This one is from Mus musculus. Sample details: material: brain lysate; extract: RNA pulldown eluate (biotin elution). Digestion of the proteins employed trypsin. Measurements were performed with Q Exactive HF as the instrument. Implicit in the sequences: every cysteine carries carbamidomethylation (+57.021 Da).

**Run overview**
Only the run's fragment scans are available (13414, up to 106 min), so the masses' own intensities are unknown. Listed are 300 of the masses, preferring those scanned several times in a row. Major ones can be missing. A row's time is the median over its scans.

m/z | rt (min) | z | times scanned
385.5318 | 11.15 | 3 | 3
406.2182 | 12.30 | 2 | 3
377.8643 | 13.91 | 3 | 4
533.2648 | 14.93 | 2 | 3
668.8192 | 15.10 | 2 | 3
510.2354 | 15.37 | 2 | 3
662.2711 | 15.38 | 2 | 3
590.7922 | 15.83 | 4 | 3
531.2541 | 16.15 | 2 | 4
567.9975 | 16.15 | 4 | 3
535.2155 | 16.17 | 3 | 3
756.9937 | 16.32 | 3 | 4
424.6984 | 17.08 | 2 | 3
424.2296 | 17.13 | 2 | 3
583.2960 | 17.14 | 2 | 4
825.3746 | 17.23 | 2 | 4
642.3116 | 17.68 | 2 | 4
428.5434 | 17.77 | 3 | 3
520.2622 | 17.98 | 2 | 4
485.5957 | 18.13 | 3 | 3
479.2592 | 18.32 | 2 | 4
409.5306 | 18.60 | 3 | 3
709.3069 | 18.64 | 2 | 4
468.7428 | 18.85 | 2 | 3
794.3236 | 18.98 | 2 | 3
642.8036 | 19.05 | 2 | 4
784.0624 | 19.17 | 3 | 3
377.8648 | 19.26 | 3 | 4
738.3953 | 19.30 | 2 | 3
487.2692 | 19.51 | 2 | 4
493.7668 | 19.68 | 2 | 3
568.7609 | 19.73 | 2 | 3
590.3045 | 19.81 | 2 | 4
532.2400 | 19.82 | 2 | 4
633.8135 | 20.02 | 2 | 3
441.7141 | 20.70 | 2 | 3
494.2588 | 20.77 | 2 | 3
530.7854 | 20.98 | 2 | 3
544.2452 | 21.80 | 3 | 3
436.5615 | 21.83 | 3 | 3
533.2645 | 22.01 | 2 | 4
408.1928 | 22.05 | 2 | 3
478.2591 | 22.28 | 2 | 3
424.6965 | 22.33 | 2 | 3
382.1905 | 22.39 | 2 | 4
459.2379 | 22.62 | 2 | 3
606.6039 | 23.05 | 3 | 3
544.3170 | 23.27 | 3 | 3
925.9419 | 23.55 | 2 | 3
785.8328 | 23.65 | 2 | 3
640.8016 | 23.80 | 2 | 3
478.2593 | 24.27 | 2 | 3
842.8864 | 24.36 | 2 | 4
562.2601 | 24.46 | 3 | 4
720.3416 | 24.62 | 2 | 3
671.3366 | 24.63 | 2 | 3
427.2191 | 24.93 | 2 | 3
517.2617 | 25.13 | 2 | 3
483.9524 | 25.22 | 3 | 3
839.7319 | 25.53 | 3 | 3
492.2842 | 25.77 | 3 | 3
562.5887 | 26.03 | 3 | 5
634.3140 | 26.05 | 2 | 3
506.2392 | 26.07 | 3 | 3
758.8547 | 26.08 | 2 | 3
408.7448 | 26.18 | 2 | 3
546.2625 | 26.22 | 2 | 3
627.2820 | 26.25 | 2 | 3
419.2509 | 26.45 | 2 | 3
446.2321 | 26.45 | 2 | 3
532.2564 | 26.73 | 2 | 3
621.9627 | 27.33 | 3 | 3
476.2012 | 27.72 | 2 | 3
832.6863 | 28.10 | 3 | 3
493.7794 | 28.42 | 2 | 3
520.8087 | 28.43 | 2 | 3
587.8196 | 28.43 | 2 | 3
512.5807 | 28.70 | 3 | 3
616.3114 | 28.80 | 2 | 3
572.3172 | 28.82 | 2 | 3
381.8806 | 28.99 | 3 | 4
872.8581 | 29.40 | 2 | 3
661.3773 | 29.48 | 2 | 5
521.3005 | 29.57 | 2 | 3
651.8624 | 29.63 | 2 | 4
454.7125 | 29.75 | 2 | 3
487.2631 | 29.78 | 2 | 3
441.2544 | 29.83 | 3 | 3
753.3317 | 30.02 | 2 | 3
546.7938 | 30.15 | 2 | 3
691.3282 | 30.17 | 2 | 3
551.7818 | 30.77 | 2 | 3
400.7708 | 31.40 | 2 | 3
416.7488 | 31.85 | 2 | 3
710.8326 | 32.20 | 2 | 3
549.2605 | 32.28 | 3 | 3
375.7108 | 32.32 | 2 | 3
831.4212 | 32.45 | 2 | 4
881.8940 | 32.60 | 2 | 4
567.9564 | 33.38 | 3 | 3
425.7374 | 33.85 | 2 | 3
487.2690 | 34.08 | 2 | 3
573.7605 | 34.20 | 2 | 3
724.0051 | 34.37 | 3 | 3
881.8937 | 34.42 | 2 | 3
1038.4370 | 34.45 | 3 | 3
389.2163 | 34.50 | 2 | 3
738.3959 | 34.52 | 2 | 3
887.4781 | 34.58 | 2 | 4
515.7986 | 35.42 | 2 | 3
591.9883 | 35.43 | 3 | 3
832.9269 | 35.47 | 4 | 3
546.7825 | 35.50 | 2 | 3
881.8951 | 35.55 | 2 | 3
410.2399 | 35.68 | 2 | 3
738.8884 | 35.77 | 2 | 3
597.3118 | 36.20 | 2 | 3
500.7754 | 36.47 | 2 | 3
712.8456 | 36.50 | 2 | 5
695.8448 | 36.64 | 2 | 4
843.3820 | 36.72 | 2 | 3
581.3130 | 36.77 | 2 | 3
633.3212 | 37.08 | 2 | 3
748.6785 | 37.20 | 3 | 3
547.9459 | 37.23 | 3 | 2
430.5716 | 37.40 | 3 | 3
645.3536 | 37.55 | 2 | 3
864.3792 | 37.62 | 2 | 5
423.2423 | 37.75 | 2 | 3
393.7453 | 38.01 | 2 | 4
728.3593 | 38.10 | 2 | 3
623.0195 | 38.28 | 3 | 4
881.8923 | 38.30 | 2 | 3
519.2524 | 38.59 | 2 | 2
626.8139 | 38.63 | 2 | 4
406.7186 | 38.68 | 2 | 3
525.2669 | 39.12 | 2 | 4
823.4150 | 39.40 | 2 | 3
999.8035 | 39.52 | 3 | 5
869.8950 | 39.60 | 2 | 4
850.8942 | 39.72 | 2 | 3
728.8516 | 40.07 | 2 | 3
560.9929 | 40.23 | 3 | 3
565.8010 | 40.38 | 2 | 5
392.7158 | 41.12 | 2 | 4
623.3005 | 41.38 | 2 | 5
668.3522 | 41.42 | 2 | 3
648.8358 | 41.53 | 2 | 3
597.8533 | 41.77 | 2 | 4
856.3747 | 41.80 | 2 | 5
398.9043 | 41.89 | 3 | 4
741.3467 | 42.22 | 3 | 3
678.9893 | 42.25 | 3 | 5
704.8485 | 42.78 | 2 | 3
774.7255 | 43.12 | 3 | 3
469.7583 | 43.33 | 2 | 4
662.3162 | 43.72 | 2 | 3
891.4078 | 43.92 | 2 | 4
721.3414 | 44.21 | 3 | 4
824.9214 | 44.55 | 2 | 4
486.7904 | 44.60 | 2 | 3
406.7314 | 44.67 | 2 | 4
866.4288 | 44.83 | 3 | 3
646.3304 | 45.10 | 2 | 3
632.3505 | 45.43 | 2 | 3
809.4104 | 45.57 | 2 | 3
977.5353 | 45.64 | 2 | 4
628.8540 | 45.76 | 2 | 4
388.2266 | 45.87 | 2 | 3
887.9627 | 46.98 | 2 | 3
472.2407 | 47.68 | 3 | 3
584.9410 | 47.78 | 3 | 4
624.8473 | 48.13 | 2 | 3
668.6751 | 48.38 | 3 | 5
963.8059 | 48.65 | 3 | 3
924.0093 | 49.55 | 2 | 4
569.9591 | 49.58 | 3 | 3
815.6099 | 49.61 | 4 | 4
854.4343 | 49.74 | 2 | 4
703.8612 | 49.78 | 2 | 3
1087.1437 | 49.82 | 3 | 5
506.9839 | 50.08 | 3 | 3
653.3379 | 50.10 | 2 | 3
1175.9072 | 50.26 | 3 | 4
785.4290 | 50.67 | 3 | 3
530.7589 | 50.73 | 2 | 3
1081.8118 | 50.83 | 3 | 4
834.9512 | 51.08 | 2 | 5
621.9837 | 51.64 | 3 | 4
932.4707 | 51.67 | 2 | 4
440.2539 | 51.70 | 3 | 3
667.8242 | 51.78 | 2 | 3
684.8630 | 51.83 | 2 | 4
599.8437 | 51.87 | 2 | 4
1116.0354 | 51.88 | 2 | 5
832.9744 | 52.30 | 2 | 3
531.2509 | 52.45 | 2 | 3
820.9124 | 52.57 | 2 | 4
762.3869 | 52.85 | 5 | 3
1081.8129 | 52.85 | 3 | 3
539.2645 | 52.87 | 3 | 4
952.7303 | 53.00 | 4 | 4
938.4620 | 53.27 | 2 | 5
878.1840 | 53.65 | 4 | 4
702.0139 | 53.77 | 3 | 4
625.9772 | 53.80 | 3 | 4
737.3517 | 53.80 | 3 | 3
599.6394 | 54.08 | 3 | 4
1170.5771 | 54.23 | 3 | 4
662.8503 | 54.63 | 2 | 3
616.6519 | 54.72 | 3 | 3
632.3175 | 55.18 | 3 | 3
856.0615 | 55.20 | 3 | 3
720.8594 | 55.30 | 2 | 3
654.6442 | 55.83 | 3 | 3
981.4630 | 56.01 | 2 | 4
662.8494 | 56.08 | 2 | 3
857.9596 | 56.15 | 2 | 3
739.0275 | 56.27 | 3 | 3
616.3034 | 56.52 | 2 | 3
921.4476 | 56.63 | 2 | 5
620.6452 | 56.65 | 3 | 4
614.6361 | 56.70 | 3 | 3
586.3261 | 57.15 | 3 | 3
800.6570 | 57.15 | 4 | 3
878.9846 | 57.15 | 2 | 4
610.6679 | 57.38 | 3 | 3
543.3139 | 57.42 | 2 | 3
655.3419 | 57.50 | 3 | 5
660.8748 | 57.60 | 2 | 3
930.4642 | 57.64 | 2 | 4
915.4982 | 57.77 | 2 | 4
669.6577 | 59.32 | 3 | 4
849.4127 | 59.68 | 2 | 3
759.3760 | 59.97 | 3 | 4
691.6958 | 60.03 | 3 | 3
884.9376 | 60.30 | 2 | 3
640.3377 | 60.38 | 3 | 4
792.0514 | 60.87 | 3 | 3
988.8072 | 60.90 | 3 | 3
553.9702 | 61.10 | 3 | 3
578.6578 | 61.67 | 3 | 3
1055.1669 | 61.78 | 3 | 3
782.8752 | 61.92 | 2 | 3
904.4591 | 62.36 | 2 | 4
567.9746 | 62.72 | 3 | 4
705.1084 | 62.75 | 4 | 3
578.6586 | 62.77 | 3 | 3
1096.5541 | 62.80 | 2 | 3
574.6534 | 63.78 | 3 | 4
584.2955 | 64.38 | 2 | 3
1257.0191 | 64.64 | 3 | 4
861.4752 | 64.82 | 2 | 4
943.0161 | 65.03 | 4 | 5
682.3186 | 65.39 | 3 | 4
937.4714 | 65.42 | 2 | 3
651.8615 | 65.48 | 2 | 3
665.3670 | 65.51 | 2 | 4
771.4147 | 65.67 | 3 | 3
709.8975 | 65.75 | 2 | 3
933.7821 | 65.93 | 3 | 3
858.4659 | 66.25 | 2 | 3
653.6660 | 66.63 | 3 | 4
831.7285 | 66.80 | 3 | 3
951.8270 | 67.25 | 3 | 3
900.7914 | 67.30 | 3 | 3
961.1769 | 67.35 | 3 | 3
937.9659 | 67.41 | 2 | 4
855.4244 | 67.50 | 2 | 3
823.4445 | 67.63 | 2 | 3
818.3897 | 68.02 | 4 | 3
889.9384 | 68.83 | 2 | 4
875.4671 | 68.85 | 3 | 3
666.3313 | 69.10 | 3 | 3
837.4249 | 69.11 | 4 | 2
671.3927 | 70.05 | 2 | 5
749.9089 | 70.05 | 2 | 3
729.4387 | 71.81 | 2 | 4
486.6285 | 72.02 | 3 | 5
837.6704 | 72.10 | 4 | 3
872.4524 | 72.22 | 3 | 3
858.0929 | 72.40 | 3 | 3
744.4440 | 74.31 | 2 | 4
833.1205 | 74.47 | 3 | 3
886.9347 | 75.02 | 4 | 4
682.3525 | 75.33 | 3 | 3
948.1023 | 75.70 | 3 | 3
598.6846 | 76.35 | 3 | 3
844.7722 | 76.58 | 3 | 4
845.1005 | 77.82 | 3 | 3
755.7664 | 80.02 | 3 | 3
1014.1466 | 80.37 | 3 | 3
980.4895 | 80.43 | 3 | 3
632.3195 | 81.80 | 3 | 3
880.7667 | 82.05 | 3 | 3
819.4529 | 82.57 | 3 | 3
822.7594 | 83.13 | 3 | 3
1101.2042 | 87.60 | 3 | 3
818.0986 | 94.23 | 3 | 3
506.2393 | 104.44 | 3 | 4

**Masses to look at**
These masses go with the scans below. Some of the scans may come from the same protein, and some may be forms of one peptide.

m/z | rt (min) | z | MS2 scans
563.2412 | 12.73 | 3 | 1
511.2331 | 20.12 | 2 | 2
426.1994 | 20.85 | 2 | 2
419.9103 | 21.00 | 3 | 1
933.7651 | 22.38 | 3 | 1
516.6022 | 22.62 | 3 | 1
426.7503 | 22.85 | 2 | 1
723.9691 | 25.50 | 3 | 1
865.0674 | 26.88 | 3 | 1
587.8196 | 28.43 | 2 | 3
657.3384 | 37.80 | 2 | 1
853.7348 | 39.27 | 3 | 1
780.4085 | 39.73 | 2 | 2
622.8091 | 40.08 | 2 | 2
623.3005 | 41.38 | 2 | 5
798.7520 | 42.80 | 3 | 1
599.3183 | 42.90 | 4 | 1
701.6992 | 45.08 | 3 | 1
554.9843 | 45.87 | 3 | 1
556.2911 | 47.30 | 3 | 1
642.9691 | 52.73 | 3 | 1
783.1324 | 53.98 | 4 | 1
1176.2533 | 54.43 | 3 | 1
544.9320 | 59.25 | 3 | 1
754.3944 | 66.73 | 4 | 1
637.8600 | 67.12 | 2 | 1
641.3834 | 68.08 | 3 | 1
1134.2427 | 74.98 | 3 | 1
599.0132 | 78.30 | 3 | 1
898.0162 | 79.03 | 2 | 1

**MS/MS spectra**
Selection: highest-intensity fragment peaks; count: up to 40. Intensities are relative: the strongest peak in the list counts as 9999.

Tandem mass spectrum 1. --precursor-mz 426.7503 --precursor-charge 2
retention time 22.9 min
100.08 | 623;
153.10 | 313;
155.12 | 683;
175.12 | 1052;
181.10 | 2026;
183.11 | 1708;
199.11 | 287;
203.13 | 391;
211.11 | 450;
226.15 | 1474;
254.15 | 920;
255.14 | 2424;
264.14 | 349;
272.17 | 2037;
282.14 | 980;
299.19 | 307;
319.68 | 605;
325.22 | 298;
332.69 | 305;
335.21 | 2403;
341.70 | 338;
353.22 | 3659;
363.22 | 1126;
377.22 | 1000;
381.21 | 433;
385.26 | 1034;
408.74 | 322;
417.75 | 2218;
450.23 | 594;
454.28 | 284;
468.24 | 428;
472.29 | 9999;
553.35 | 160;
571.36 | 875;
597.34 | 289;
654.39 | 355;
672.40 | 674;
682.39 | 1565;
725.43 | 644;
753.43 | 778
Suggested sequence: VPSPPTVR
Certainty: uncertain, 40%
Other possibilities: none found
Protein: Similar to quaking II (Gm46608, Q8K4Y1), if the peptide is right
Ions assigned: 175.12: y1, 264.14: int(PSP-H2O), 282.14: int(PSP), 319.68: y6-H2O²⁺, 353.22: a4, 377.22: y7²⁺, 381.21: b4, 417.75: precursor-H2O²⁺, 454.28: y4-H2O, 472.29: y4, 753.43: y7

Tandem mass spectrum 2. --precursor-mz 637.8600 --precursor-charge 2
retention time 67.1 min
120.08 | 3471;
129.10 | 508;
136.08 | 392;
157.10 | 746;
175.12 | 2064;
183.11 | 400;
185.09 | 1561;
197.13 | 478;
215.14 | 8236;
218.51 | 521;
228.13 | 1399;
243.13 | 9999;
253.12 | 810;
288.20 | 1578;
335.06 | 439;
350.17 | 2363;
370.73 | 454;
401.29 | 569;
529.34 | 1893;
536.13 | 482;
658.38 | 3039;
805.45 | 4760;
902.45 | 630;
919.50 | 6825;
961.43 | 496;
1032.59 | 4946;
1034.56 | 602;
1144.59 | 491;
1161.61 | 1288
Suggested sequence: LEINFEQLLR
Certainty: secure, 99%
Other possibilities: none found
Protein: Nexilin (Nexn, Q7TPW1)
Ions assigned: 120.08: immonium F, 175.12: y1, 215.14: a2, 228.13: int(IN), 243.13: b2, 288.20: y2, 401.29: y3, 529.34: y4, 658.38: y5, 805.45: y6, 919.50: y7, 1032.59: y8, 1144.59: y9-NH3, 1161.61: y9

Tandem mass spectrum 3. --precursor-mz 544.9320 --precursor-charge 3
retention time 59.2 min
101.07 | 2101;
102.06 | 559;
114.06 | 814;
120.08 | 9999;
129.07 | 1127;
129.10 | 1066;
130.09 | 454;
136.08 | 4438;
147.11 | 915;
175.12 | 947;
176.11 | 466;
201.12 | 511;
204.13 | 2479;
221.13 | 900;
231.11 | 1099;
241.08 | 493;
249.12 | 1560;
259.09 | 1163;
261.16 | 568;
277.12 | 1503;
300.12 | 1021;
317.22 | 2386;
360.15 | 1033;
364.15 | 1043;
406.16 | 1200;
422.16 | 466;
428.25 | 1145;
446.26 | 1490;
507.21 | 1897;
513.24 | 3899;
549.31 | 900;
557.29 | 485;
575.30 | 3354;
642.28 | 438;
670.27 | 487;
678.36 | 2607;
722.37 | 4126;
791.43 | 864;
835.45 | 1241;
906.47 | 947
Suggested sequence: FTEEYQLFEELGK
Certainty: secure, 99%
Other possibilities: none found
Protein: Calcium/calmodulin-dependent protein kinase type II subunit alpha (Camk2a, P11798)
Ions assigned: 101.07: immonium Q, 102.06: immonium E, 120.08: immonium F, 129.10: y1-H2O, 130.09: y1-NH3, 136.08: immonium Y, 147.11: y1, 204.13: y2, 221.13: a2, 231.11: b2-H2O, 241.08: int(EE-H2O), 249.12: b2, 259.09: int(EE), 261.16: int(LF), 277.12: int(FE), 317.22: y3, 360.15: b3-H2O, 406.16: int(FEE), 422.16: int(EEY), 428.25: y4-H2O, 446.26: y4, 507.21: b4, 557.29: y5-H2O, 575.30: y5, 642.28: a5, 670.27: b5, 722.37: y6, 835.45: y7

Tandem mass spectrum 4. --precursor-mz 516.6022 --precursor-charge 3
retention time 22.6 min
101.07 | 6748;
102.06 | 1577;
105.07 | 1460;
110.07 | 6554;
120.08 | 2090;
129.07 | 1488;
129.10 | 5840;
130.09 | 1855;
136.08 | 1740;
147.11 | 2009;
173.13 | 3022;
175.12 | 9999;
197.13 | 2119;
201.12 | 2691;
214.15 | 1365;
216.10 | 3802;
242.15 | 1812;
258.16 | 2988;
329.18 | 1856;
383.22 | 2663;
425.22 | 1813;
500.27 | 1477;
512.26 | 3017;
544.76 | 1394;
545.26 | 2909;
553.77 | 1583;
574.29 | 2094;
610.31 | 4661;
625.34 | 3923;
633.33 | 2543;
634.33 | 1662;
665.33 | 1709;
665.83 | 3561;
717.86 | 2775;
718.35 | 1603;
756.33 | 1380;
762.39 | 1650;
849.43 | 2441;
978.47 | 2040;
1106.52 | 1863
Suggested sequence: LSQLQESHLEAHR
Certainty: secure, 99%
Other possibilities: none found
Protein: Epidermal growth factor receptor substrate 15-like 1 (Eps15l1, Q60902)
Ions assigned: 101.07: immonium Q, 102.06: immonium E, 110.07: immonium H, 173.13: a2, 175.12: y1, 201.12: b2, 214.15: int(QL-CO), 216.10: int(SQ), 242.15: int(QL), 329.18: b3, 383.22: y3, 425.22: y7²⁺, 512.26: y4, 544.76: y9-H2O²⁺, 545.26: y9-NH3²⁺, 553.77: y9²⁺, 574.29: b10-H2O²⁺, 610.31: y10²⁺, 625.34: y5, 665.33: y11-H2O²⁺, 665.83: y11-NH3²⁺, 717.86: y12²⁺, 762.39: y6, 849.43: y7, 978.47: y8, 1106.52: y9

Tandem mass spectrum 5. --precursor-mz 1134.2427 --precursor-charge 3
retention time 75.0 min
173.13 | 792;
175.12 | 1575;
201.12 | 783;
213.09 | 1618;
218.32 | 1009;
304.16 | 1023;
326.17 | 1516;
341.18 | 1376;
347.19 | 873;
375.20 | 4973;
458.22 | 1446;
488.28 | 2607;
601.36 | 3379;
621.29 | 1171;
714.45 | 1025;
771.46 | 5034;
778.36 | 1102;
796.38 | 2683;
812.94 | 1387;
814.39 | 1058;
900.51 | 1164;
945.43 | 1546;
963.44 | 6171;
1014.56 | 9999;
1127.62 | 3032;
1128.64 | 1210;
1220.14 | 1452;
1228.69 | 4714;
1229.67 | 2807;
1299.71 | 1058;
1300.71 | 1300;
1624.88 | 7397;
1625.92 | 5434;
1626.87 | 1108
Suggested sequence: SLEQYDQVPDGVSGTSLPDLATLNEGILLAER
Certainty: secure, 99%
Other possibilities: none found
Protein: Epidermal growth factor receptor substrate 15-like 1 (Eps15l1, Q60902)
Ions assigned: 173.13: a2, 175.12: y1, 201.12: b2, 213.09: int(PD), 304.16: y2, 326.17: int(LPD), 375.20: y3, 458.22: b4, 488.28: y4, 601.36: y5, 621.29: b5, 714.45: y6, 771.46: y7, 812.94: y15²⁺, 900.51: y8, 945.43: b8-H2O, 963.44: b8, 1014.56: y9, 1127.62: y10, 1228.69: y11, 1299.71: y12, 1300.71: y12+i, 1624.88: y15

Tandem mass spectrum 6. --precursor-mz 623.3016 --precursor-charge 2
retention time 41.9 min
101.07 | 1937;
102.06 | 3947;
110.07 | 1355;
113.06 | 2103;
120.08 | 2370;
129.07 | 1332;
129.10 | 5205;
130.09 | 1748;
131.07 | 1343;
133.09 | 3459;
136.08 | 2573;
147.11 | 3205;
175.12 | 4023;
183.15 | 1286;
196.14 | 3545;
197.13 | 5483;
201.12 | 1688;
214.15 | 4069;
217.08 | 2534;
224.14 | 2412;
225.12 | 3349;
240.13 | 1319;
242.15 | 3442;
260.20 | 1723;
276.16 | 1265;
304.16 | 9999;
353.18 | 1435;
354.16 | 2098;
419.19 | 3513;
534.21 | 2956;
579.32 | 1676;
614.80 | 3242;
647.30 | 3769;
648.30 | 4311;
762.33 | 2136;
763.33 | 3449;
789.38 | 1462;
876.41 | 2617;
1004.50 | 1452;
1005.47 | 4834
Suggested sequence: QLELDLN[+0.9840]DER
Certainty: secure, 99%
Other possibilities: none found
Protein: Unconventional myosin-Va (Myo5a, Q99104)
Ions assigned: 101.07: a1, 102.06: immonium E, 175.12: y1, 214.15: a2, 224.14: b2-H2O, 225.12: b2-NH3, 242.15: b2, 304.16: y2, 353.18: b3-H2O, 354.16: b3-NH3, 419.19: y3, 534.21: y4, 647.30: y5, 762.33: y6

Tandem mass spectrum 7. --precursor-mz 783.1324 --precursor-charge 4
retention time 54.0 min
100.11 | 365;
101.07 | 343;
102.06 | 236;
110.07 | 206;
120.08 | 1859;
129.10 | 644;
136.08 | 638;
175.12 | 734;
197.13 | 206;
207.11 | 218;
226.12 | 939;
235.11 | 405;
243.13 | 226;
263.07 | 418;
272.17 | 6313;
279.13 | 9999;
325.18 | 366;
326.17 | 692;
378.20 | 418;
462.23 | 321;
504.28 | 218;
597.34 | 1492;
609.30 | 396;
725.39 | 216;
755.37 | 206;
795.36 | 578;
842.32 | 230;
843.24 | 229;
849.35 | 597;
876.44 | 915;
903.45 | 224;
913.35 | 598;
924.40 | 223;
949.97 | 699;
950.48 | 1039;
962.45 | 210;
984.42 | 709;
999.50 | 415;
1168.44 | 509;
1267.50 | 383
Suggested sequence: DKPVQIRPWNLSDSDFVM[+15.9949]DGSQPLDPR with an M+1 precursor
Certainty: probable, 90%
Other possibilities: none found
Protein: Cytoplasmic polyadenylation element-binding protein 4 (Cpeb4, Q7TN98) (or a close relative)
Ions assigned: 101.07: immonium Q, 120.08: immonium F, 175.12: y1, 226.12: b2-H2O, 272.17: y2, 325.18: int(PVQ), 326.17: int(PLD), 597.34: y5, 725.39: y6, 876.44: b15²⁺, 949.97: b16²⁺, 950.48: b16²⁺+i, 999.50: b17²⁺

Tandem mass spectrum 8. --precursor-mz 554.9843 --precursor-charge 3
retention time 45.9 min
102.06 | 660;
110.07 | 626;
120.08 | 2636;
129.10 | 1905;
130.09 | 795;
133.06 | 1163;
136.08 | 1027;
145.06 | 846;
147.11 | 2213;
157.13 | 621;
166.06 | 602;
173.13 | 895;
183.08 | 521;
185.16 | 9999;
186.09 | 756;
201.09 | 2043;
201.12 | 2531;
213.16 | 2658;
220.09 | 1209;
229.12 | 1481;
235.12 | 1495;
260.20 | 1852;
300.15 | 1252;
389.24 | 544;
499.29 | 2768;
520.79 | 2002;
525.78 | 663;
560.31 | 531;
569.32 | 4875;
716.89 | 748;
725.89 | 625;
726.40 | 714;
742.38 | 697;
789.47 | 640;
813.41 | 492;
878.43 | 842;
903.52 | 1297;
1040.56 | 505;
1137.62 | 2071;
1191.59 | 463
Suggested sequence: LVEALPHNTSLVELK
Certainty: secure, 99%
Other possibilities: none found
Protein: Tropomodulin-1 (Tmod1, P49813)
Ions assigned: 102.06: immonium E, 110.07: immonium H, 129.10: y1-H2O, 130.09: y1-NH3, 147.11: y1, 173.13: int(SL-CO), 183.08: int(EA-H2O), 185.16: a2, 201.09: int(EA), 201.12: int(SL), 213.16: b2, 229.12: int(VE), 235.12: int(PH), 260.20: y2, 300.15: int(VEA), 389.24: y3, 520.79: y9²⁺, 560.31: y10-H2O²⁺, 569.32: y10²⁺, 716.89: y13-H2O²⁺, 725.89: y13²⁺, 726.40: y13²⁺+i, 789.47: y7, 903.52: y8, 1040.56: y9, 1137.62: y10

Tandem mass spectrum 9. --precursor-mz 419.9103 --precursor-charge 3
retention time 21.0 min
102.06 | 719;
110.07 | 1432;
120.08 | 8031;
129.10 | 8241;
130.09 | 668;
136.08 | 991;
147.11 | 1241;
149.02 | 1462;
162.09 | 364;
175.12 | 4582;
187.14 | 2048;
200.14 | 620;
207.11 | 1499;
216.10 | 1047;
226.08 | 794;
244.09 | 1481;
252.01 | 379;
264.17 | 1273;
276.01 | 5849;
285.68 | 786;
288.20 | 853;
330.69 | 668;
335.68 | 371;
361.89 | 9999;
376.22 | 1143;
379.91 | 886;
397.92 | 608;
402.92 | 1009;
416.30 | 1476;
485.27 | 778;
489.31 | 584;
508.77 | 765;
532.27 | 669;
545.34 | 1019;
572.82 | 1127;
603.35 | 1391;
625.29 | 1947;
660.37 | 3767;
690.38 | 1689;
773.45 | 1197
Suggested sequence: LKNELN[+0.9840]ELRK
Certainty: secure, 99%
Other possibilities: none found
Protein: Unconventional myosin-Va (Myo5a, Q99104)
Ions assigned: 102.06: immonium E, 129.10: y1-H2O, 130.09: y1-NH3, 147.11: y1, 200.14: y3-NH3²⁺, 264.17: y4-H2O²⁺, 330.69: y5²⁺, 416.30: y3, 485.27: b4, 508.77: y8²⁺, 545.34: y4, 572.82: y9²⁺, 660.37: y5, 773.45: y6

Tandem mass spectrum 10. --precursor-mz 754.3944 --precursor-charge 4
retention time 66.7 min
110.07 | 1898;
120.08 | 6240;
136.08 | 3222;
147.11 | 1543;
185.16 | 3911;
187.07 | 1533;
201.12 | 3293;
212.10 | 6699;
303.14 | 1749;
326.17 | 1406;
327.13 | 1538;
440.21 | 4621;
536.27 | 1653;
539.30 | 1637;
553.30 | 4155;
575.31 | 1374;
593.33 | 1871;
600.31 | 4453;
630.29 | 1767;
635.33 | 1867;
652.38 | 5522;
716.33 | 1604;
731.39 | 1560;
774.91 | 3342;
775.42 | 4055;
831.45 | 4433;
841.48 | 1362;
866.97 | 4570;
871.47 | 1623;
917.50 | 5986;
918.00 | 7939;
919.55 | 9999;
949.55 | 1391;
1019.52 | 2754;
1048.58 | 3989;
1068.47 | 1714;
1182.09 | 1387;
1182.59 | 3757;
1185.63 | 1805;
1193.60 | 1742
Suggested sequence: NPDILVGEN[+0.9840]DLTALSYLHEPAVLHNLR
Certainty: probable, 90%
Other possibilities: none found
Protein: Unconventional myosin-Va (Myo5a, Q99104)
Ions assigned: 110.07: immonium H, 136.08: immonium Y, 187.07: int(GE), 201.12: int(LS), 212.10: b2, 326.17: int(PDI), 327.13: b3, 440.21: b4, 536.27: b5-NH3, 539.30: y4, 553.30: b5, 593.33: y10²⁺, 635.33: b6-NH3, 652.38: b6, 731.39: y12²⁺, 774.91: y13²⁺, 775.42: y13²⁺+i, 831.45: y14²⁺, 866.97: y15²⁺, 917.50: y16²⁺, 918.00: y16²⁺+i, 919.55: y8, 1048.58: y9, 1068.47: b10, 1182.09: b22²⁺, 1182.59: b22²⁺+i, 1185.63: y10

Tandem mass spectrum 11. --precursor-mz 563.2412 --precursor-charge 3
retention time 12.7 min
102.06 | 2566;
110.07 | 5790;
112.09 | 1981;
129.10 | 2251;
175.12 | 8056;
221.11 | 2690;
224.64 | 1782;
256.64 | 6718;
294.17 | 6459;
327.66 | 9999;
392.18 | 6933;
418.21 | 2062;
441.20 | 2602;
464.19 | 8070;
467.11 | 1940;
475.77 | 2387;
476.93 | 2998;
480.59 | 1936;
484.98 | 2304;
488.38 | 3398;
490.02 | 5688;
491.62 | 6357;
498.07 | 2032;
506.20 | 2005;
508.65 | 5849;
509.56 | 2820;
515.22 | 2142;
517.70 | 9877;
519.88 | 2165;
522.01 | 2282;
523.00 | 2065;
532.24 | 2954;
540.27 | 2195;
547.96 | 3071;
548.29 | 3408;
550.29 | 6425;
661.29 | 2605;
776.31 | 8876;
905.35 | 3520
Suggested sequence: RHM[+15.9949]VNEEDENQDR
Certainty: secure, 99%
Other possibilities: none found
Protein: Nexilin (Nexn, Q7TPW1)
Ions assigned: 102.06: immonium E, 110.07: immonium H, 112.09: immonium R-NH3, 175.12: y1, 221.11: b3²⁺, 294.17: b2, 327.66: b5²⁺, 392.18: b6²⁺, 418.21: y3, 441.20: b3, 515.22: y4-NH3, 517.70: y8²⁺, 532.24: y4, 540.27: b4, 661.29: y5, 776.31: y6, 905.35: y7

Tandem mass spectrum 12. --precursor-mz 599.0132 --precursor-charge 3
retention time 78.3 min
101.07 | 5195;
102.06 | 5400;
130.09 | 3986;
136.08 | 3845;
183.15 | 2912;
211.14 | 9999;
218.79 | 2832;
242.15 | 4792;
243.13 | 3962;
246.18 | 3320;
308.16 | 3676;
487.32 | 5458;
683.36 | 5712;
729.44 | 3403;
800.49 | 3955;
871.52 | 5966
Suggested sequence: ETLEPLIQAAQ[+0.9840]LLQVK
Certainty: probable, 85%
Other possibilities: none found
Protein: Unconventional myosin-Va (Myo5a, Q99104)
Ions assigned: 101.07: immonium Q, 102.06: a1, 130.09: y1-NH3, 183.15: int(PL-CO), 211.14: int(PL), 242.15: int(IQ), 243.13: int(LE), 246.18: y2, 487.32: y4, 683.36: b6, 729.44: y6, 800.49: y7, 871.52: y8

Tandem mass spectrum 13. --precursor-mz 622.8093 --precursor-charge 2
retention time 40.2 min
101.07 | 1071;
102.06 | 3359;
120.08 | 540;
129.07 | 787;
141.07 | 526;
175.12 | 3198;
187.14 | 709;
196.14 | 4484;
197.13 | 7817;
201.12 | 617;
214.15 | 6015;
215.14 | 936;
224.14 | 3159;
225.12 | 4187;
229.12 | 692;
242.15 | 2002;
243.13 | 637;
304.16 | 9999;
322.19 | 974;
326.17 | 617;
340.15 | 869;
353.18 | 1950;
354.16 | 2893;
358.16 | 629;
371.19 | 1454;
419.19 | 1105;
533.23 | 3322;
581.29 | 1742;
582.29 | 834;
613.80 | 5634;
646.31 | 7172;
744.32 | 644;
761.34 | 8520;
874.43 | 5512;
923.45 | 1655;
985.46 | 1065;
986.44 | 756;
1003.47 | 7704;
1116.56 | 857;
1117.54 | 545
Relative to scan 6, the neutral mass is about 0.98 Da lighter. Recurring here: scan 6's b2, y1, y2 and y3. Moved by the same mass: scan 6's y4 to 533.23, y5 to 646.31, y6 to 761.34.
Suggested sequence: QLELDLNDER
Certainty: secure, 99%
Other possibilities: none found
Protein: Unconventional myosin-Va (Myo5a, Q99104)
Ions assigned: 101.07: a1, 102.06: immonium E, 175.12: y1, 201.12: int(LD-CO), 214.15: a2, 215.14: int(LE-CO), 224.14: b2-H2O, 225.12: b2-NH3, 229.12: int(LD), 242.15: b2, 243.13: int(LE), 304.16: y2, 340.15: int(ELD-H2O), 353.18: b3-H2O, 354.16: b3-NH3, 358.16: int(ELD), 371.19: b3, 419.19: y3, 533.23: y4, 581.29: b5-H2O, 613.80: precursor-H2O²⁺, 646.31: y5, 744.32: y6-NH3, 761.34: y6, 874.43: y7, 923.45: b8-H2O, 985.46: y8-H2O, 986.44: y8-NH3, 1003.47: y8, 1116.56: y9

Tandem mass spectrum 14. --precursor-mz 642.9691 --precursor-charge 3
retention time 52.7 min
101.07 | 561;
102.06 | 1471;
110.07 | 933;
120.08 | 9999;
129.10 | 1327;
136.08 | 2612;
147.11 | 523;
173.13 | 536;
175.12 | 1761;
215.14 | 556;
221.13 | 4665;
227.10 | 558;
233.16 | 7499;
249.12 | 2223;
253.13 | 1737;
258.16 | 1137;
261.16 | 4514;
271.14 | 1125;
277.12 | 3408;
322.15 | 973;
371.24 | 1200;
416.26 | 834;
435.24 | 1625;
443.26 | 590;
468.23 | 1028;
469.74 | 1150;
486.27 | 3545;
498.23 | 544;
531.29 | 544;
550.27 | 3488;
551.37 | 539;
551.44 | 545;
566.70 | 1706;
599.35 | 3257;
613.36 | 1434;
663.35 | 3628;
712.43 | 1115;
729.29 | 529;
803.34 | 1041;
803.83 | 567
Suggested sequence: TFDM[+15.9949]HSLESSLIDIM[+15.9949]R
Certainty: probable, 90%
Other possibilities: none found
Protein: Cytoplasmic polyadenylation element-binding protein 4 (Cpeb4, Q7TN98)
Ions assigned: 102.06: immonium E, 110.07: immonium H, 120.08: immonium F, 175.12: y1, 221.13: a2, 249.12: b2, 258.16: y2-CH4SO, 322.15: y2, 371.24: y3-CH4SO, 435.24: y3, 486.27: y4-CH4SO, 550.27: y4, 599.35: y5-CH4SO, 663.35: y5

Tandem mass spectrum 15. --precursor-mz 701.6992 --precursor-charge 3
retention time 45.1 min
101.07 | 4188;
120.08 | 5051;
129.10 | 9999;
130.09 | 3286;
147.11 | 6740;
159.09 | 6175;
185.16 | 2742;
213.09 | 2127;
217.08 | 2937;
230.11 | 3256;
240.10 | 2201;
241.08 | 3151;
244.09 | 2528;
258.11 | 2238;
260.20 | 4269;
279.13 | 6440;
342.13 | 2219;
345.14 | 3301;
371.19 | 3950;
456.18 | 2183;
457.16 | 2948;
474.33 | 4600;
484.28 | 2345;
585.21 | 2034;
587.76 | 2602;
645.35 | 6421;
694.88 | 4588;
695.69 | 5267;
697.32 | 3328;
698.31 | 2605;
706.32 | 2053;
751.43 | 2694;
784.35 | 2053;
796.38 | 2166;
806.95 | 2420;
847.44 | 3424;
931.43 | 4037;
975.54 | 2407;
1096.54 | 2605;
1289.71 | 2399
Suggested sequence: QETDQLVSNLKEEN[+0.9840]TLLK
Certainty: probable, 95%
Other possibilities: none found
Protein: Unconventional myosin-Va (Myo5a, Q99104)
Ions assigned: 101.07: a1, 129.10: y1-H2O, 130.09: y1-NH3, 147.11: y1, 217.08: int(TD), 230.11: a2, 240.10: b2-H2O, 241.08: b2-NH3, 244.09: int(DQ), 258.11: b2, 260.20: y2, 342.13: b3-NH3, 345.14: int(TDQ), 456.18: b4-H2O, 457.16: b4-NH3, 474.33: y4, 585.21: b5-NH3, 645.35: y11²⁺, 694.88: y12²⁺, 695.69: precursor-H2O³⁺, 697.32: b6-H2O, 751.43: y13²⁺, 796.38: b7-H2O, 806.95: y14-NH3²⁺, 847.44: y7, 975.54: y8

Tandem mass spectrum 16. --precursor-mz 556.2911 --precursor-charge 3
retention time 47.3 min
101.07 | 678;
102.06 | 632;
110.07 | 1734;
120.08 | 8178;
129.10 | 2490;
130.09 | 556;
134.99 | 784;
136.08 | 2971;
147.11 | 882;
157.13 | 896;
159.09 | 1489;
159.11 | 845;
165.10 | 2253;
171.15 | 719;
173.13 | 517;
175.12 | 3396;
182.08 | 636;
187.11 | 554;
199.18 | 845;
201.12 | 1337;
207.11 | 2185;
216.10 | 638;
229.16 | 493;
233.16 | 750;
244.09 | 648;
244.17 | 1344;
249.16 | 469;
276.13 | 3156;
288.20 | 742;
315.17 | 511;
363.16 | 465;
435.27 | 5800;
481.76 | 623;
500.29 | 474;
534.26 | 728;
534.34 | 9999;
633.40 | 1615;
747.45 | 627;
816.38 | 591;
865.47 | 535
Suggested sequence: FQSVESGANNVVFIR
Certainty: secure, 99%
Other possibilities: none found
Protein: THUMP domain-containing protein 1 (Thumpd1, Q99J36)
Ions assigned: 101.07: immonium Q, 102.06: immonium E, 120.08: immonium F, 159.11: int(SV-CO), 175.12: y1, 187.11: int(SV), 216.10: int(QS), 276.13: b2, 288.20: y2, 315.17: int(QSV), 363.16: b3, 435.27: y3, 534.34: y4, 633.40: y5, 747.45: y6

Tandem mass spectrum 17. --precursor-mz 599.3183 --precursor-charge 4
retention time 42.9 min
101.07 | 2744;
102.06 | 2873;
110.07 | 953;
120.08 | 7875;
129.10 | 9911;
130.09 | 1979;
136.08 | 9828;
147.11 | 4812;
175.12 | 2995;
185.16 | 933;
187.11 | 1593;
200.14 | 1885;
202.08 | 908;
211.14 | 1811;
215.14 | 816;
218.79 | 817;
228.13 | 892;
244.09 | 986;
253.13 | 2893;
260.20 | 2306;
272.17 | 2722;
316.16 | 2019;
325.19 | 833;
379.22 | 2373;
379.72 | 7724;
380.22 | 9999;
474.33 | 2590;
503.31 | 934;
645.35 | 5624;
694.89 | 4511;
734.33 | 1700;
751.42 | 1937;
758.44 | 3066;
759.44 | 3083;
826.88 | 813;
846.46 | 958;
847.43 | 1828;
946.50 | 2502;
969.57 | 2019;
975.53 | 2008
Relative to scan 15, this peptide measures about 291.17 Da heavier. Shared peaks include scan 15's y1, y2, y4, y7, y8, y11²⁺, y12²⁺ and y13²⁺.
Suggested sequence: YKQETDQLVSNLKEEN[+0.9840]TLLK
Certainty: probable, 85%
Other possibilities: none found
Protein: Unconventional myosin-Va (Myo5a, Q99104)
Ions assigned: 101.07: immonium Q, 102.06: immonium E, 129.10: y1-H2O, 130.09: y1-NH3, 136.08: immonium Y, 147.11: y1, 260.20: y2, 474.33: y4, 645.35: y11²⁺, 694.89: y12²⁺, 751.42: y13²⁺, 847.43: y7, 975.53: y8

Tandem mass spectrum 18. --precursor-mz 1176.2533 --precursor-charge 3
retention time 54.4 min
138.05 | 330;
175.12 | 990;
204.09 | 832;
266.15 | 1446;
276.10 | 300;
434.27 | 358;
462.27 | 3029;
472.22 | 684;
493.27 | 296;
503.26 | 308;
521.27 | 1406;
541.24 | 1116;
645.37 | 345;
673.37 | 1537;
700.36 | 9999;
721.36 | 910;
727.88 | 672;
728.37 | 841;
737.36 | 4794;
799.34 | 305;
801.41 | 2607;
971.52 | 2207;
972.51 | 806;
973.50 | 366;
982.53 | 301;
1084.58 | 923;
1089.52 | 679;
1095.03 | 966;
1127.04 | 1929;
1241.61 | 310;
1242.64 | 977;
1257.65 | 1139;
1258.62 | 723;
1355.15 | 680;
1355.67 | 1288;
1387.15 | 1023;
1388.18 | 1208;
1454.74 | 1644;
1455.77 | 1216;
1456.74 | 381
Suggested sequence: no reliable match

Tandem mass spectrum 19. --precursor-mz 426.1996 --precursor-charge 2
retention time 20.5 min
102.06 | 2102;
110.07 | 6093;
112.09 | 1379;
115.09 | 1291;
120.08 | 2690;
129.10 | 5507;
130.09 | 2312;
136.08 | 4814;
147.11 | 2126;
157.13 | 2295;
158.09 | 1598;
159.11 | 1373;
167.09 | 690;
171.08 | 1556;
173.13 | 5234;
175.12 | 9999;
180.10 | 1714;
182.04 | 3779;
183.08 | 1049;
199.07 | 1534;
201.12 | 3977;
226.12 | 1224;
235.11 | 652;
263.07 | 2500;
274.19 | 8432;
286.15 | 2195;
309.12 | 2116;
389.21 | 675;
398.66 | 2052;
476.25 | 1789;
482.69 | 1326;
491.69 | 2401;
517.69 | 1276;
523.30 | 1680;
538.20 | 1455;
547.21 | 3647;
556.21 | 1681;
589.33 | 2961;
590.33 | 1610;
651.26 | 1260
Suggested sequence: DM[+15.9949]LSDVR
Certainty: secure, 99%
Other possibilities: none found
Protein: Epidermal growth factor receptor substrate 15-like 1 (Eps15l1, Q60902)
Ions assigned: 112.09: immonium R-NH3, 158.09: y1-NH3, 175.12: y1, 199.07: b2-CH4SO, 263.07: b2, 274.19: y2, 389.21: y3, 476.25: y4, 589.33: y5

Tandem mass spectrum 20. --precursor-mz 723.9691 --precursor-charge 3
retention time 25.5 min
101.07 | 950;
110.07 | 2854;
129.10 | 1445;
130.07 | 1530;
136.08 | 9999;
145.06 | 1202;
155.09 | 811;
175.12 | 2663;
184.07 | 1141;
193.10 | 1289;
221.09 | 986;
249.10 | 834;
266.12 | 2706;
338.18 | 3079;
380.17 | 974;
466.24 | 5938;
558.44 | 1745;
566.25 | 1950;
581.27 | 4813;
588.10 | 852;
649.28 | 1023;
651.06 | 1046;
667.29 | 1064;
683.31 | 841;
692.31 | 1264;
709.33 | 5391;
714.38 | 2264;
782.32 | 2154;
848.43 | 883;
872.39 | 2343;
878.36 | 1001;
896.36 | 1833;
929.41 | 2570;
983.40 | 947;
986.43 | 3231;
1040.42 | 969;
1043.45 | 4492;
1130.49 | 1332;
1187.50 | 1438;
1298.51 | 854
Suggested sequence: HQGGWTDGGSGSGGGYQDGAYR
Certainty: secure, 99%
Other possibilities: none found
Protein: Protein FAM98A (Fam98a, Q3TJZ6)
Ions assigned: 101.07: immonium Q, 110.07: immonium H, 136.08: immonium Y, 145.06: int(GS), 175.12: y1, 193.10: int(GY-CO), 221.09: int(GY), 249.10: b2-NH3, 266.12: b2, 338.18: y2, 380.17: b4, 466.24: y4, 566.25: b5, 581.27: y5, 649.28: b6-H2O, 667.29: b6, 692.31: y6-NH3, 709.33: y6, 782.32: b7, 872.39: y7, 896.36: b9, 929.41: y8, 983.40: b10, 986.43: y9, 1040.42: b11, 1043.45: y10, 1130.49: y11, 1187.50: y12, 1298.51: b15

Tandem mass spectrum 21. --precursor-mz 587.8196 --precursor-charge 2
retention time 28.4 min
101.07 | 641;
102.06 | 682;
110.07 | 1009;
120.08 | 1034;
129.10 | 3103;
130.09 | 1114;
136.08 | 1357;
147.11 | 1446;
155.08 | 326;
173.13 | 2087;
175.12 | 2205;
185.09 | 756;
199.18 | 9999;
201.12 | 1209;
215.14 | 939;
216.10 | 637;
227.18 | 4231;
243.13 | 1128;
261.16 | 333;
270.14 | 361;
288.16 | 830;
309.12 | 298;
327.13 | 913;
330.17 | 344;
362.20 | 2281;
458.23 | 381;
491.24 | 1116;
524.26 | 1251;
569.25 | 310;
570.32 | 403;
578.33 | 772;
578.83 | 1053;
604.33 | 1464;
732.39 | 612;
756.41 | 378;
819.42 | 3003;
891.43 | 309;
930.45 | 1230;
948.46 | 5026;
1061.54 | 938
Suggested sequence: LLESQLQ[+0.9840]SQK
Certainty: secure, 98%
Other possibilities: none found
Protein: Unconventional myosin-Va (Myo5a, Q99104)
Ions assigned: 101.07: immonium Q, 102.06: immonium E, 129.10: y1-H2O, 130.09: y1-NH3, 147.11: y1, 199.18: a2, 215.14: int(LE-CO), 216.10: int(SQ), 227.18: b2, 243.13: int(LE), 330.17: int(LES), 362.20: y3, 458.23: int(LESQ), 491.24: y4, 604.33: y5, 732.39: y6, 819.42: y7, 930.45: y8-H2O, 948.46: y8, 1061.54: y9

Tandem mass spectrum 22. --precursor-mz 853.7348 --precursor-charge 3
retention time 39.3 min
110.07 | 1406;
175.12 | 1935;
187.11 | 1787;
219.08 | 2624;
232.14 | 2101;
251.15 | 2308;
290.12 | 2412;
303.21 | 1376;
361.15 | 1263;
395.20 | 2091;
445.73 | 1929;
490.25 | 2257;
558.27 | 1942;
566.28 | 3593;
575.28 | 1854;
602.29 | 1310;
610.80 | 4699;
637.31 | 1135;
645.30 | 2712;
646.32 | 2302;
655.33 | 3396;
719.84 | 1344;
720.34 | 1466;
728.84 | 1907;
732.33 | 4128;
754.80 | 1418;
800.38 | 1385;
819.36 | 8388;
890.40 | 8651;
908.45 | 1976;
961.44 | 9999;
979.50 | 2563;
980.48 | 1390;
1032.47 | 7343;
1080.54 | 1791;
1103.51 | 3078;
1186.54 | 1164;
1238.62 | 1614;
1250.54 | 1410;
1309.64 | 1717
Suggested sequence: HLLQNSGSAATSAAM[+15.9949]AAAASSSYYGR
Certainty: secure, 99%
Other possibilities: none found
Protein: RNA-binding protein 4B (Rbm4b, Q8VE92)
Ions assigned: 110.07: immonium H, 175.12: y1, 219.08: int(AM[+15.9949]), 232.14: y2, 251.15: b2, 290.12: int(AAM[+15.9949]), 361.15: int(AAM[+15.9949]A), 395.20: y3, 445.73: b9-H2O²⁺, 490.25: b10²⁺, 558.27: y4, 575.28: b12-H2O²⁺, 610.80: b13-H2O²⁺, 645.30: y5, 646.32: b14-H2O²⁺, 655.33: b14²⁺, 719.84: b15-H2O²⁺, 720.34: b15-NH3²⁺, 728.84: b15²⁺, 732.33: y6, 819.36: y7, 890.40: y8, 908.45: b9, 961.44: y9, 979.50: b10, 1032.47: y10, 1080.54: b11, 1103.51: y11, 1238.62: b13, 1250.54: y12, 1309.64: b14

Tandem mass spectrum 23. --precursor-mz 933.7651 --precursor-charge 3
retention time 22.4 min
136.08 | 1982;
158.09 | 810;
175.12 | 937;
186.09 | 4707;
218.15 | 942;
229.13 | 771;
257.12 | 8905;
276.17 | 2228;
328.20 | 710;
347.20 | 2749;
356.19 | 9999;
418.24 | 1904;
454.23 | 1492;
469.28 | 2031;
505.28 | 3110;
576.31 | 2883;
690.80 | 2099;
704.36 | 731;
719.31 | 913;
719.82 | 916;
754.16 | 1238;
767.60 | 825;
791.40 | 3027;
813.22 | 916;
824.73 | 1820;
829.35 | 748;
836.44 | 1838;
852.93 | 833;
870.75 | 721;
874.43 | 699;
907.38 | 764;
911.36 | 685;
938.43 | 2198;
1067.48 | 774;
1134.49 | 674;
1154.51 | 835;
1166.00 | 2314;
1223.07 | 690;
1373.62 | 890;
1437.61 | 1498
Suggested sequence: NAAVLPAVGEGYGYGPESEM[+15.9949]SQASAATR
Certainty: secure, 99%
Other possibilities: none found
Protein: RNA-binding protein 4B (Rbm4b, Q8VE92)
Ions assigned: 136.08: immonium Y, 158.09: a2, 175.12: y1, 186.09: b2, 229.13: a3, 257.12: b3, 276.17: y2, 328.20: a4, 347.20: y3, 356.19: b4, 418.24: y4, 454.23: int(PAVGE), 469.28: b5, 505.28: y5, 576.31: y6, 690.80: y13²⁺, 704.36: y7, 719.31: y14²⁺, 719.82: y14²⁺+i, 791.40: y8, 829.35: y16²⁺, 874.43: y9-CH4SO, 938.43: y9, 1067.48: y10, 1154.51: y11, 1166.00: y23²⁺, 1373.62: y14-CH4SO, 1437.61: y14

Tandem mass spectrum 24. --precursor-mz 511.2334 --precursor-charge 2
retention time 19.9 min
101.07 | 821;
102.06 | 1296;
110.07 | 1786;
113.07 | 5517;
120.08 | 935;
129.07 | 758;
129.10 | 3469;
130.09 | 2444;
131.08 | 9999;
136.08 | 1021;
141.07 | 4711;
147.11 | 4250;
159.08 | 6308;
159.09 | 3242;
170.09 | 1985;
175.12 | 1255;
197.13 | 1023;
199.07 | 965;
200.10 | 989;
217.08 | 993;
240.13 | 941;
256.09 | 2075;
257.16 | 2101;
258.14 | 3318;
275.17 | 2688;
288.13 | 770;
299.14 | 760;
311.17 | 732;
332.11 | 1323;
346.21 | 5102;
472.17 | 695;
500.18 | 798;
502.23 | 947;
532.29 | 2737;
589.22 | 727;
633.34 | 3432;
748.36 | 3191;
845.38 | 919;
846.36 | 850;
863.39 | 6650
Suggested sequence: GTDDTWAQK
Certainty: secure, 99%
Other possibilities: none found
Protein: Unconventional myosin-Va (Myo5a, Q99104)
Ions assigned: 101.07: immonium Q, 129.10: y1-H2O, 130.09: y1-NH3, 131.08: a2, 141.07: b2-H2O, 147.11: y1, 159.08: b2, 159.09: immonium W, 199.07: int(TD-H2O), 200.10: int(AQ), 217.08: int(TD), 256.09: b3-H2O, 257.16: y2-H2O, 258.14: y2-NH3, 275.17: y2, 288.13: int(TW), 332.11: int(TDD), 346.21: y3, 502.23: precursor-H2O²⁺, 532.29: y4, 633.34: y5, 748.36: y6, 845.38: y7-H2O, 846.36: y7-NH3, 863.39: y7

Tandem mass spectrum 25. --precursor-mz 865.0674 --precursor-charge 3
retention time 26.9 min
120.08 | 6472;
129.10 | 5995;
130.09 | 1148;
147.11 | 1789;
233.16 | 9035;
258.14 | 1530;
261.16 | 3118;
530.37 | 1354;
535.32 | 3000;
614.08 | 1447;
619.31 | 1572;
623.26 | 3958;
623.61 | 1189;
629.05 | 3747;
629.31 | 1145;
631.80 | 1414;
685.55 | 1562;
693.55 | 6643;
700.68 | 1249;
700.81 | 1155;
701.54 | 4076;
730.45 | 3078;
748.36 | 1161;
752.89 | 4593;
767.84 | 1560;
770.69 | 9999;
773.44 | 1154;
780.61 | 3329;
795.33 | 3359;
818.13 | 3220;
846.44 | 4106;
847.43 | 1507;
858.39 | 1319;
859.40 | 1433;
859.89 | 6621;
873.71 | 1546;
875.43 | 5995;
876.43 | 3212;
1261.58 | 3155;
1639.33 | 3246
Suggested sequence: FIDKDQQPSGSEGEDDDAEAALKK
Certainty: probable, 90%
Other possibilities: none found
Protein: THUMP domain-containing protein 1 (Thumpd1, Q99J36)
Ions assigned: 120.08: immonium F, 129.10: y1-H2O, 130.09: y1-NH3, 147.11: y1, 233.16: a2, 261.16: b2, 530.37: y5, 619.31: b5, 730.45: y7, 767.84: y15²⁺, 847.43: a7, 858.39: b7-NH3, 859.40: precursor-NH3³⁺, 859.89: y17²⁺, 875.43: b7, 1261.58: y12

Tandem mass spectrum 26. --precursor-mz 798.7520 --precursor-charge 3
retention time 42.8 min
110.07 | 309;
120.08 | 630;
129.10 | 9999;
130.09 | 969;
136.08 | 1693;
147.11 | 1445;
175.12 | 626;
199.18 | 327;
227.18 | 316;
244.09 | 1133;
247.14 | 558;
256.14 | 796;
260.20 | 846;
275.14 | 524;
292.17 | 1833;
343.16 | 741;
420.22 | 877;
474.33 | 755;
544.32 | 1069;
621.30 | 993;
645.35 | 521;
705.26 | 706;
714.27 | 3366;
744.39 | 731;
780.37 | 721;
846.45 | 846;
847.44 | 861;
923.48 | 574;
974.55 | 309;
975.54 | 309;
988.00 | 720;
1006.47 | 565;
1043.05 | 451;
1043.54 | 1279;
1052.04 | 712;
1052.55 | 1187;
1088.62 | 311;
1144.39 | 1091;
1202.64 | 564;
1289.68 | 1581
Same neutral mass as scan 17, at another charge and at about the same time. A modification may sit on another residue here, which would move the fragments between the two sites. Recurring here: scan 17's y1, y2, y4 and y11²⁺.
Suggested sequence: YKQETDQLVSN[+0.9840]LKEENTLLK
Certainty: favoured, 75%
Other possibilities: YKQETDQLVSNLKEEN[+0.9840]TLLK, outside chance, 25%
The doubt is over which residue is modified.
Protein: Unconventional myosin-Va (Myo5a, Q99104)
Ions assigned for the leading candidate: 129.10: y1-H2O, 130.09: y1-NH3, 136.08: immonium Y, 147.11: y1, 199.18: int(LL-CO), 227.18: int(LL), 244.09: int(DQ), 260.20: y2, 275.14: b4²⁺, 292.17: b2, 420.22: b3, 474.33: y4, 544.32: y9²⁺, 645.35: y11²⁺, 744.39: y19³⁺, 846.45: y7, 923.48: y16²⁺, 974.55: y8, 988.00: y17²⁺, 1006.47: b8, 1043.05: y18-H2O²⁺, 1043.54: y18-NH3²⁺, 1052.04: y18²⁺, 1052.55: y18²⁺+i, 1202.64: y10, 1289.68: y11

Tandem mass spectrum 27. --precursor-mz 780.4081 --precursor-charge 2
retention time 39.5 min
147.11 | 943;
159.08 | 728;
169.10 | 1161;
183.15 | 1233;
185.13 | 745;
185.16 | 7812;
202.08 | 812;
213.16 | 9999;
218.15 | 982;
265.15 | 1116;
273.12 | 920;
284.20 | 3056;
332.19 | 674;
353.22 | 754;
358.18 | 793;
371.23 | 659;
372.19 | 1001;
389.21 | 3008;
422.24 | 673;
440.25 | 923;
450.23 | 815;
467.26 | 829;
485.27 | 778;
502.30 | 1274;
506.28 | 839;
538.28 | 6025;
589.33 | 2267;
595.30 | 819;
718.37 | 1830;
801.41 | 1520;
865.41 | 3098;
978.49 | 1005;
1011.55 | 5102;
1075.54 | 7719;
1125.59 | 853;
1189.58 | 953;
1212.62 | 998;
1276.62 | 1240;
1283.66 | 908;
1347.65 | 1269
Suggested sequence: VLASNPIM[+15.9949]ESIGNAK
Certainty: secure, 99%
Other possibilities: none found
Protein: Unconventional myosin-Va (Myo5a, Q99104)
Ions assigned: 147.11: y1, 159.08: int(AS), 185.13: int(LA), 185.16: a2, 202.08: int(SN), 213.16: b2, 218.15: y2, 273.12: int(ASN), 284.20: b3, 332.19: y3, 353.22: b4-H2O, 358.18: int(PIM[+15.9949]), 371.23: b4, 372.19: y4-NH3, 389.21: y4, 467.26: b5-H2O, 485.27: b5, 502.30: y5, 506.28: y10-CH4SO²⁺, 538.28: y10²⁺, 589.33: y6, 595.30: y11²⁺, 718.37: y7, 801.41: y8-CH4SO, 865.41: y8, 978.49: y9, 1011.55: y10-CH4SO, 1075.54: y10, 1125.59: y11-CH4SO, 1189.58: y11, 1212.62: y12-CH4SO, 1276.62: y12, 1283.66: y13-CH4SO, 1347.65: y13

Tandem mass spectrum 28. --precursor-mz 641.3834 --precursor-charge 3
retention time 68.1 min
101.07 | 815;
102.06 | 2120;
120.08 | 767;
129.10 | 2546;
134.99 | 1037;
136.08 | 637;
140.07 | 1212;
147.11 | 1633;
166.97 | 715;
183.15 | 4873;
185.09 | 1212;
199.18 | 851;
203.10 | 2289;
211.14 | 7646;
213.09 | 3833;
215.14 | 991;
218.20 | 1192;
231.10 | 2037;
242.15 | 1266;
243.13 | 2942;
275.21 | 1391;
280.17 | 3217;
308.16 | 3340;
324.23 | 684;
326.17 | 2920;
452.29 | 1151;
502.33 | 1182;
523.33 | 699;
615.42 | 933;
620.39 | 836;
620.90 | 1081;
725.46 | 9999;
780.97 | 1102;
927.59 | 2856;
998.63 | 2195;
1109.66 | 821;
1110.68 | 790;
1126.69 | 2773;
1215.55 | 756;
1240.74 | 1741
Suggested sequence: ETLEPLIQAAQLLQVKK
Certainty: secure, 99%
Other possibilities: none found
Protein: Unconventional myosin-Va (Myo5a, Q99104)
Ions assigned: 101.07: immonium Q, 102.06: a1, 129.10: y1-H2O, 147.11: y1, 183.15: int(PL-CO), 203.10: a2, 211.14: int(PL), 213.09: b2-H2O, 215.14: int(TL), 231.10: b2, 242.15: int(IQ), 243.13: int(LE), 275.21: y2, 324.23: int(PLI), 326.17: b3-H2O, 452.29: int(PLIQ), 502.33: y4, 523.33: int(PLIQA), 615.42: y5, 620.39: y11²⁺, 620.90: y11²⁺+i, 725.46: y13²⁺, 780.97: y14-H2O²⁺, 927.59: y8, 998.63: y9, 1109.66: y10-NH3, 1126.69: y10

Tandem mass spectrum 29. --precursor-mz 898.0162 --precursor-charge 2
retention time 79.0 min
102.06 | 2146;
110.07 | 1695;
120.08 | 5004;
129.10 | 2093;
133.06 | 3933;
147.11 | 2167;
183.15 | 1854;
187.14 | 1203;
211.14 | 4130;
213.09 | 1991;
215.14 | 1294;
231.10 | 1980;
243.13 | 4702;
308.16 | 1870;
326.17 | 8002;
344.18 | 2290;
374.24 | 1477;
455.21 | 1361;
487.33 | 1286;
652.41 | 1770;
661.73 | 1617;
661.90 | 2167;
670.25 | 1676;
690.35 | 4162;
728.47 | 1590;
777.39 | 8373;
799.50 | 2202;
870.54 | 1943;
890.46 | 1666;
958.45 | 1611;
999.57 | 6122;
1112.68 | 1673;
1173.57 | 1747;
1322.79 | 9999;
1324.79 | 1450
Against scan 28, this peptide measures about 127.11 Da lighter. Shared peaks include that scan's b2 and y1. Moved by the same mass, divided by the ion's charge: that scan's y10 to 999.57 (y9 here), y13²⁺ to 661.90 (y12²⁺ here).
Suggested sequence: ETLEPLIQ[+0.9840]AAQLLQVK
Certainty: secure, 99%
Other possibilities: none found
Protein: Unconventional myosin-Va (Myo5a, Q99104)
Ions assigned: 102.06: a1, 129.10: y1-H2O, 147.11: y1, 183.15: int(PL-CO), 187.14: int(TL-CO), 211.14: int(PL), 213.09: b2-H2O, 215.14: int(TL), 231.10: b2, 243.13: int(LE), 326.17: b3-H2O, 344.18: b3, 374.24: y3, 455.21: b4-H2O, 487.33: y4, 661.90: y12²⁺, 728.47: y6, 799.50: y7, 870.54: y8, 999.57: y9, 1112.68: y10, 1322.79: y12

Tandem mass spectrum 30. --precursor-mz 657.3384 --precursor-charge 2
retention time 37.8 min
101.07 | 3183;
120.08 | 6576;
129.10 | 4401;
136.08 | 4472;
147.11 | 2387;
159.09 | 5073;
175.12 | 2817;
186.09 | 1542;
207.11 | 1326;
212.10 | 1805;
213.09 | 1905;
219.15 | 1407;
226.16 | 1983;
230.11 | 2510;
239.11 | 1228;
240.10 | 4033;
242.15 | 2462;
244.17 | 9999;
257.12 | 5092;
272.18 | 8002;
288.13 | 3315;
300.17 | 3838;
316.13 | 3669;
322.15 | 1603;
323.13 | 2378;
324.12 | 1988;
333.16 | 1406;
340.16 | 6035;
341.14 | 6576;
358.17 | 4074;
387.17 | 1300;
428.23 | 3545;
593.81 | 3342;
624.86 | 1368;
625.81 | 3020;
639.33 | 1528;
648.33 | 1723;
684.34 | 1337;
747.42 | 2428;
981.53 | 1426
Suggested sequence: QGFAYSTTTIPK
Certainty: probable, 90%
Other possibilities: none found
Protein: Sickle tail protein (Skt, A2AQ25)
Ions assigned: 101.07: a1, 120.08: immonium F, 129.10: y1-H2O, 136.08: immonium Y, 147.11: y1, 186.09: b2, 226.16: y2-H2O, 244.17: y2, 316.13: b3-NH3, 333.16: b3, 387.17: b4-NH3, 648.33: precursor-H2O²⁺, 747.42: y7, 981.53: y9

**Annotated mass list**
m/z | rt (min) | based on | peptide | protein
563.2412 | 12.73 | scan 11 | RHM[+15.9949]VNEEDENQDR | Nexn
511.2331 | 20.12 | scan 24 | GTDDTWAQK | Myo5a
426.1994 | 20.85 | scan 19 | DM[+15.9949]LSDVR | Eps15l1
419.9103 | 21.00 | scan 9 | LKNELN[+0.9840]ELRK | Myo5a
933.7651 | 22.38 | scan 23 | NAAVLPAVGEGYGYGPESEM[+15.9949]SQASAATR | Rbm4b
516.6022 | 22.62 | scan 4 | LSQLQESHLEAHR | Eps15l1
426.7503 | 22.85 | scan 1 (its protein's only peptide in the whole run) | VPSPPTVR (only a guess) | Similar to quaking II (Q8K4Y1), if the peptide is right (rests on one peptide)
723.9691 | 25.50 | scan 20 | HQGGWTDGGSGSGGGYQDGAYR | Fam98a
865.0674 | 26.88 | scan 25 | FIDKDQQPSGSEGEDDDAEAALKK | Thumpd1
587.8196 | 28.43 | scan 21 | LLESQLQ[+0.9840]SQK | Myo5a
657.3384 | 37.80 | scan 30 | QGFAYSTTTIPK | Skt
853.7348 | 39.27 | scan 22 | HLLQNSGSAATSAAM[+15.9949]AAAASSSYYGR | Rbm4b
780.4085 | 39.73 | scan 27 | VLASNPIM[+15.9949]ESIGNAK | Myo5a
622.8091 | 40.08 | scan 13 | QLELDLNDER | Myo5a
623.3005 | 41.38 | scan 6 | QLELDLN[+0.9840]DER | Myo5a
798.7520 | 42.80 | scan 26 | YKQETDQLVSN[+0.9840]LKEENTLLK (site uncertain) | Myo5a
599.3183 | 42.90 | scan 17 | YKQETDQLVSNLKEEN[+0.9840]TLLK | Myo5a
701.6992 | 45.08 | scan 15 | QETDQLVSNLKEEN[+0.9840]TLLK | Myo5a
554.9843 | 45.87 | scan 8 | LVEALPHNTSLVELK | Tmod1
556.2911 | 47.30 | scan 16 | FQSVESGANNVVFIR | Thumpd1
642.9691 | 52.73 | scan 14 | TFDM[+15.9949]HSLESSLIDIM[+15.9949]R | Cpeb4
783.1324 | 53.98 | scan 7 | DKPVQIRPWNLSDSDFVM[+15.9949]DGSQPLDPR with an M+1 precursor | Cpeb4 (or a close relative)
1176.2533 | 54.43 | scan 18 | unknown | -
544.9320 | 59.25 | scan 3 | FTEEYQLFEELGK | Camk2a
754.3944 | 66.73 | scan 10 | NPDILVGEN[+0.9840]DLTALSYLHEPAVLHNLR | Myo5a
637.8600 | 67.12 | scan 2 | LEINFEQLLR | Nexn
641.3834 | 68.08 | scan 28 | ETLEPLIQAAQLLQVKK | Myo5a
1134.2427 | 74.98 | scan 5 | SLEQYDQVPDGVSGTSLPDLATLNEGILLAER | Eps15l1
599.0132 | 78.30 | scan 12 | ETLEPLIQAAQ[+0.9840]LLQVK | Myo5a
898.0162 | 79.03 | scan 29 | ETLEPLIQ[+0.9840]AAQLLQVK | Myo5a

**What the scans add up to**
- Scans 2 and 11: 2 peptides of Nexilin (Nexn, Q7TPW1). These scans cover residues 217-229 and 305-314 of its 607 residues.
- Scans 4, 5 and 19: 3 peptides of Epidermal growth factor receptor substrate 15-like 1 (Eps15l1, Q60902). These scans cover residues 459-465 and 545-589 of its 907 residues.
- Scans 6, 9, 10, 12, 13, 15, 17, 21, 24, 26, 27, 28 and 29: 10 peptides of Unconventional myosin-Va (Myo5a, Q99104). These scans cover residues 64-90, 196-210, 518-526, 1016-1035, 1066-1075, 1218-1227, 1321-1330 and 1740-1756 of its 1853 residues.
- Scans 7 and 14: 2 peptides of Cytoplasmic polyadenylation element-binding protein 4 (Cpeb4, Q7TN98). These scans cover residues 380-395 and 553-579 of its 729 residues. 1 of the peptides could also come from a close relative.
- Scans 16 and 25: 2 peptides of THUMP domain-containing protein 1 (Thumpd1, Q99J36). These scans cover residues 78-101 and 117-131 of its 350 residues.
- Scans 22 and 23: 2 peptides of RNA-binding protein 4B (Rbm4b, Q8VE92). These scans cover residues 274-299 and 307-334 of its 357 residues.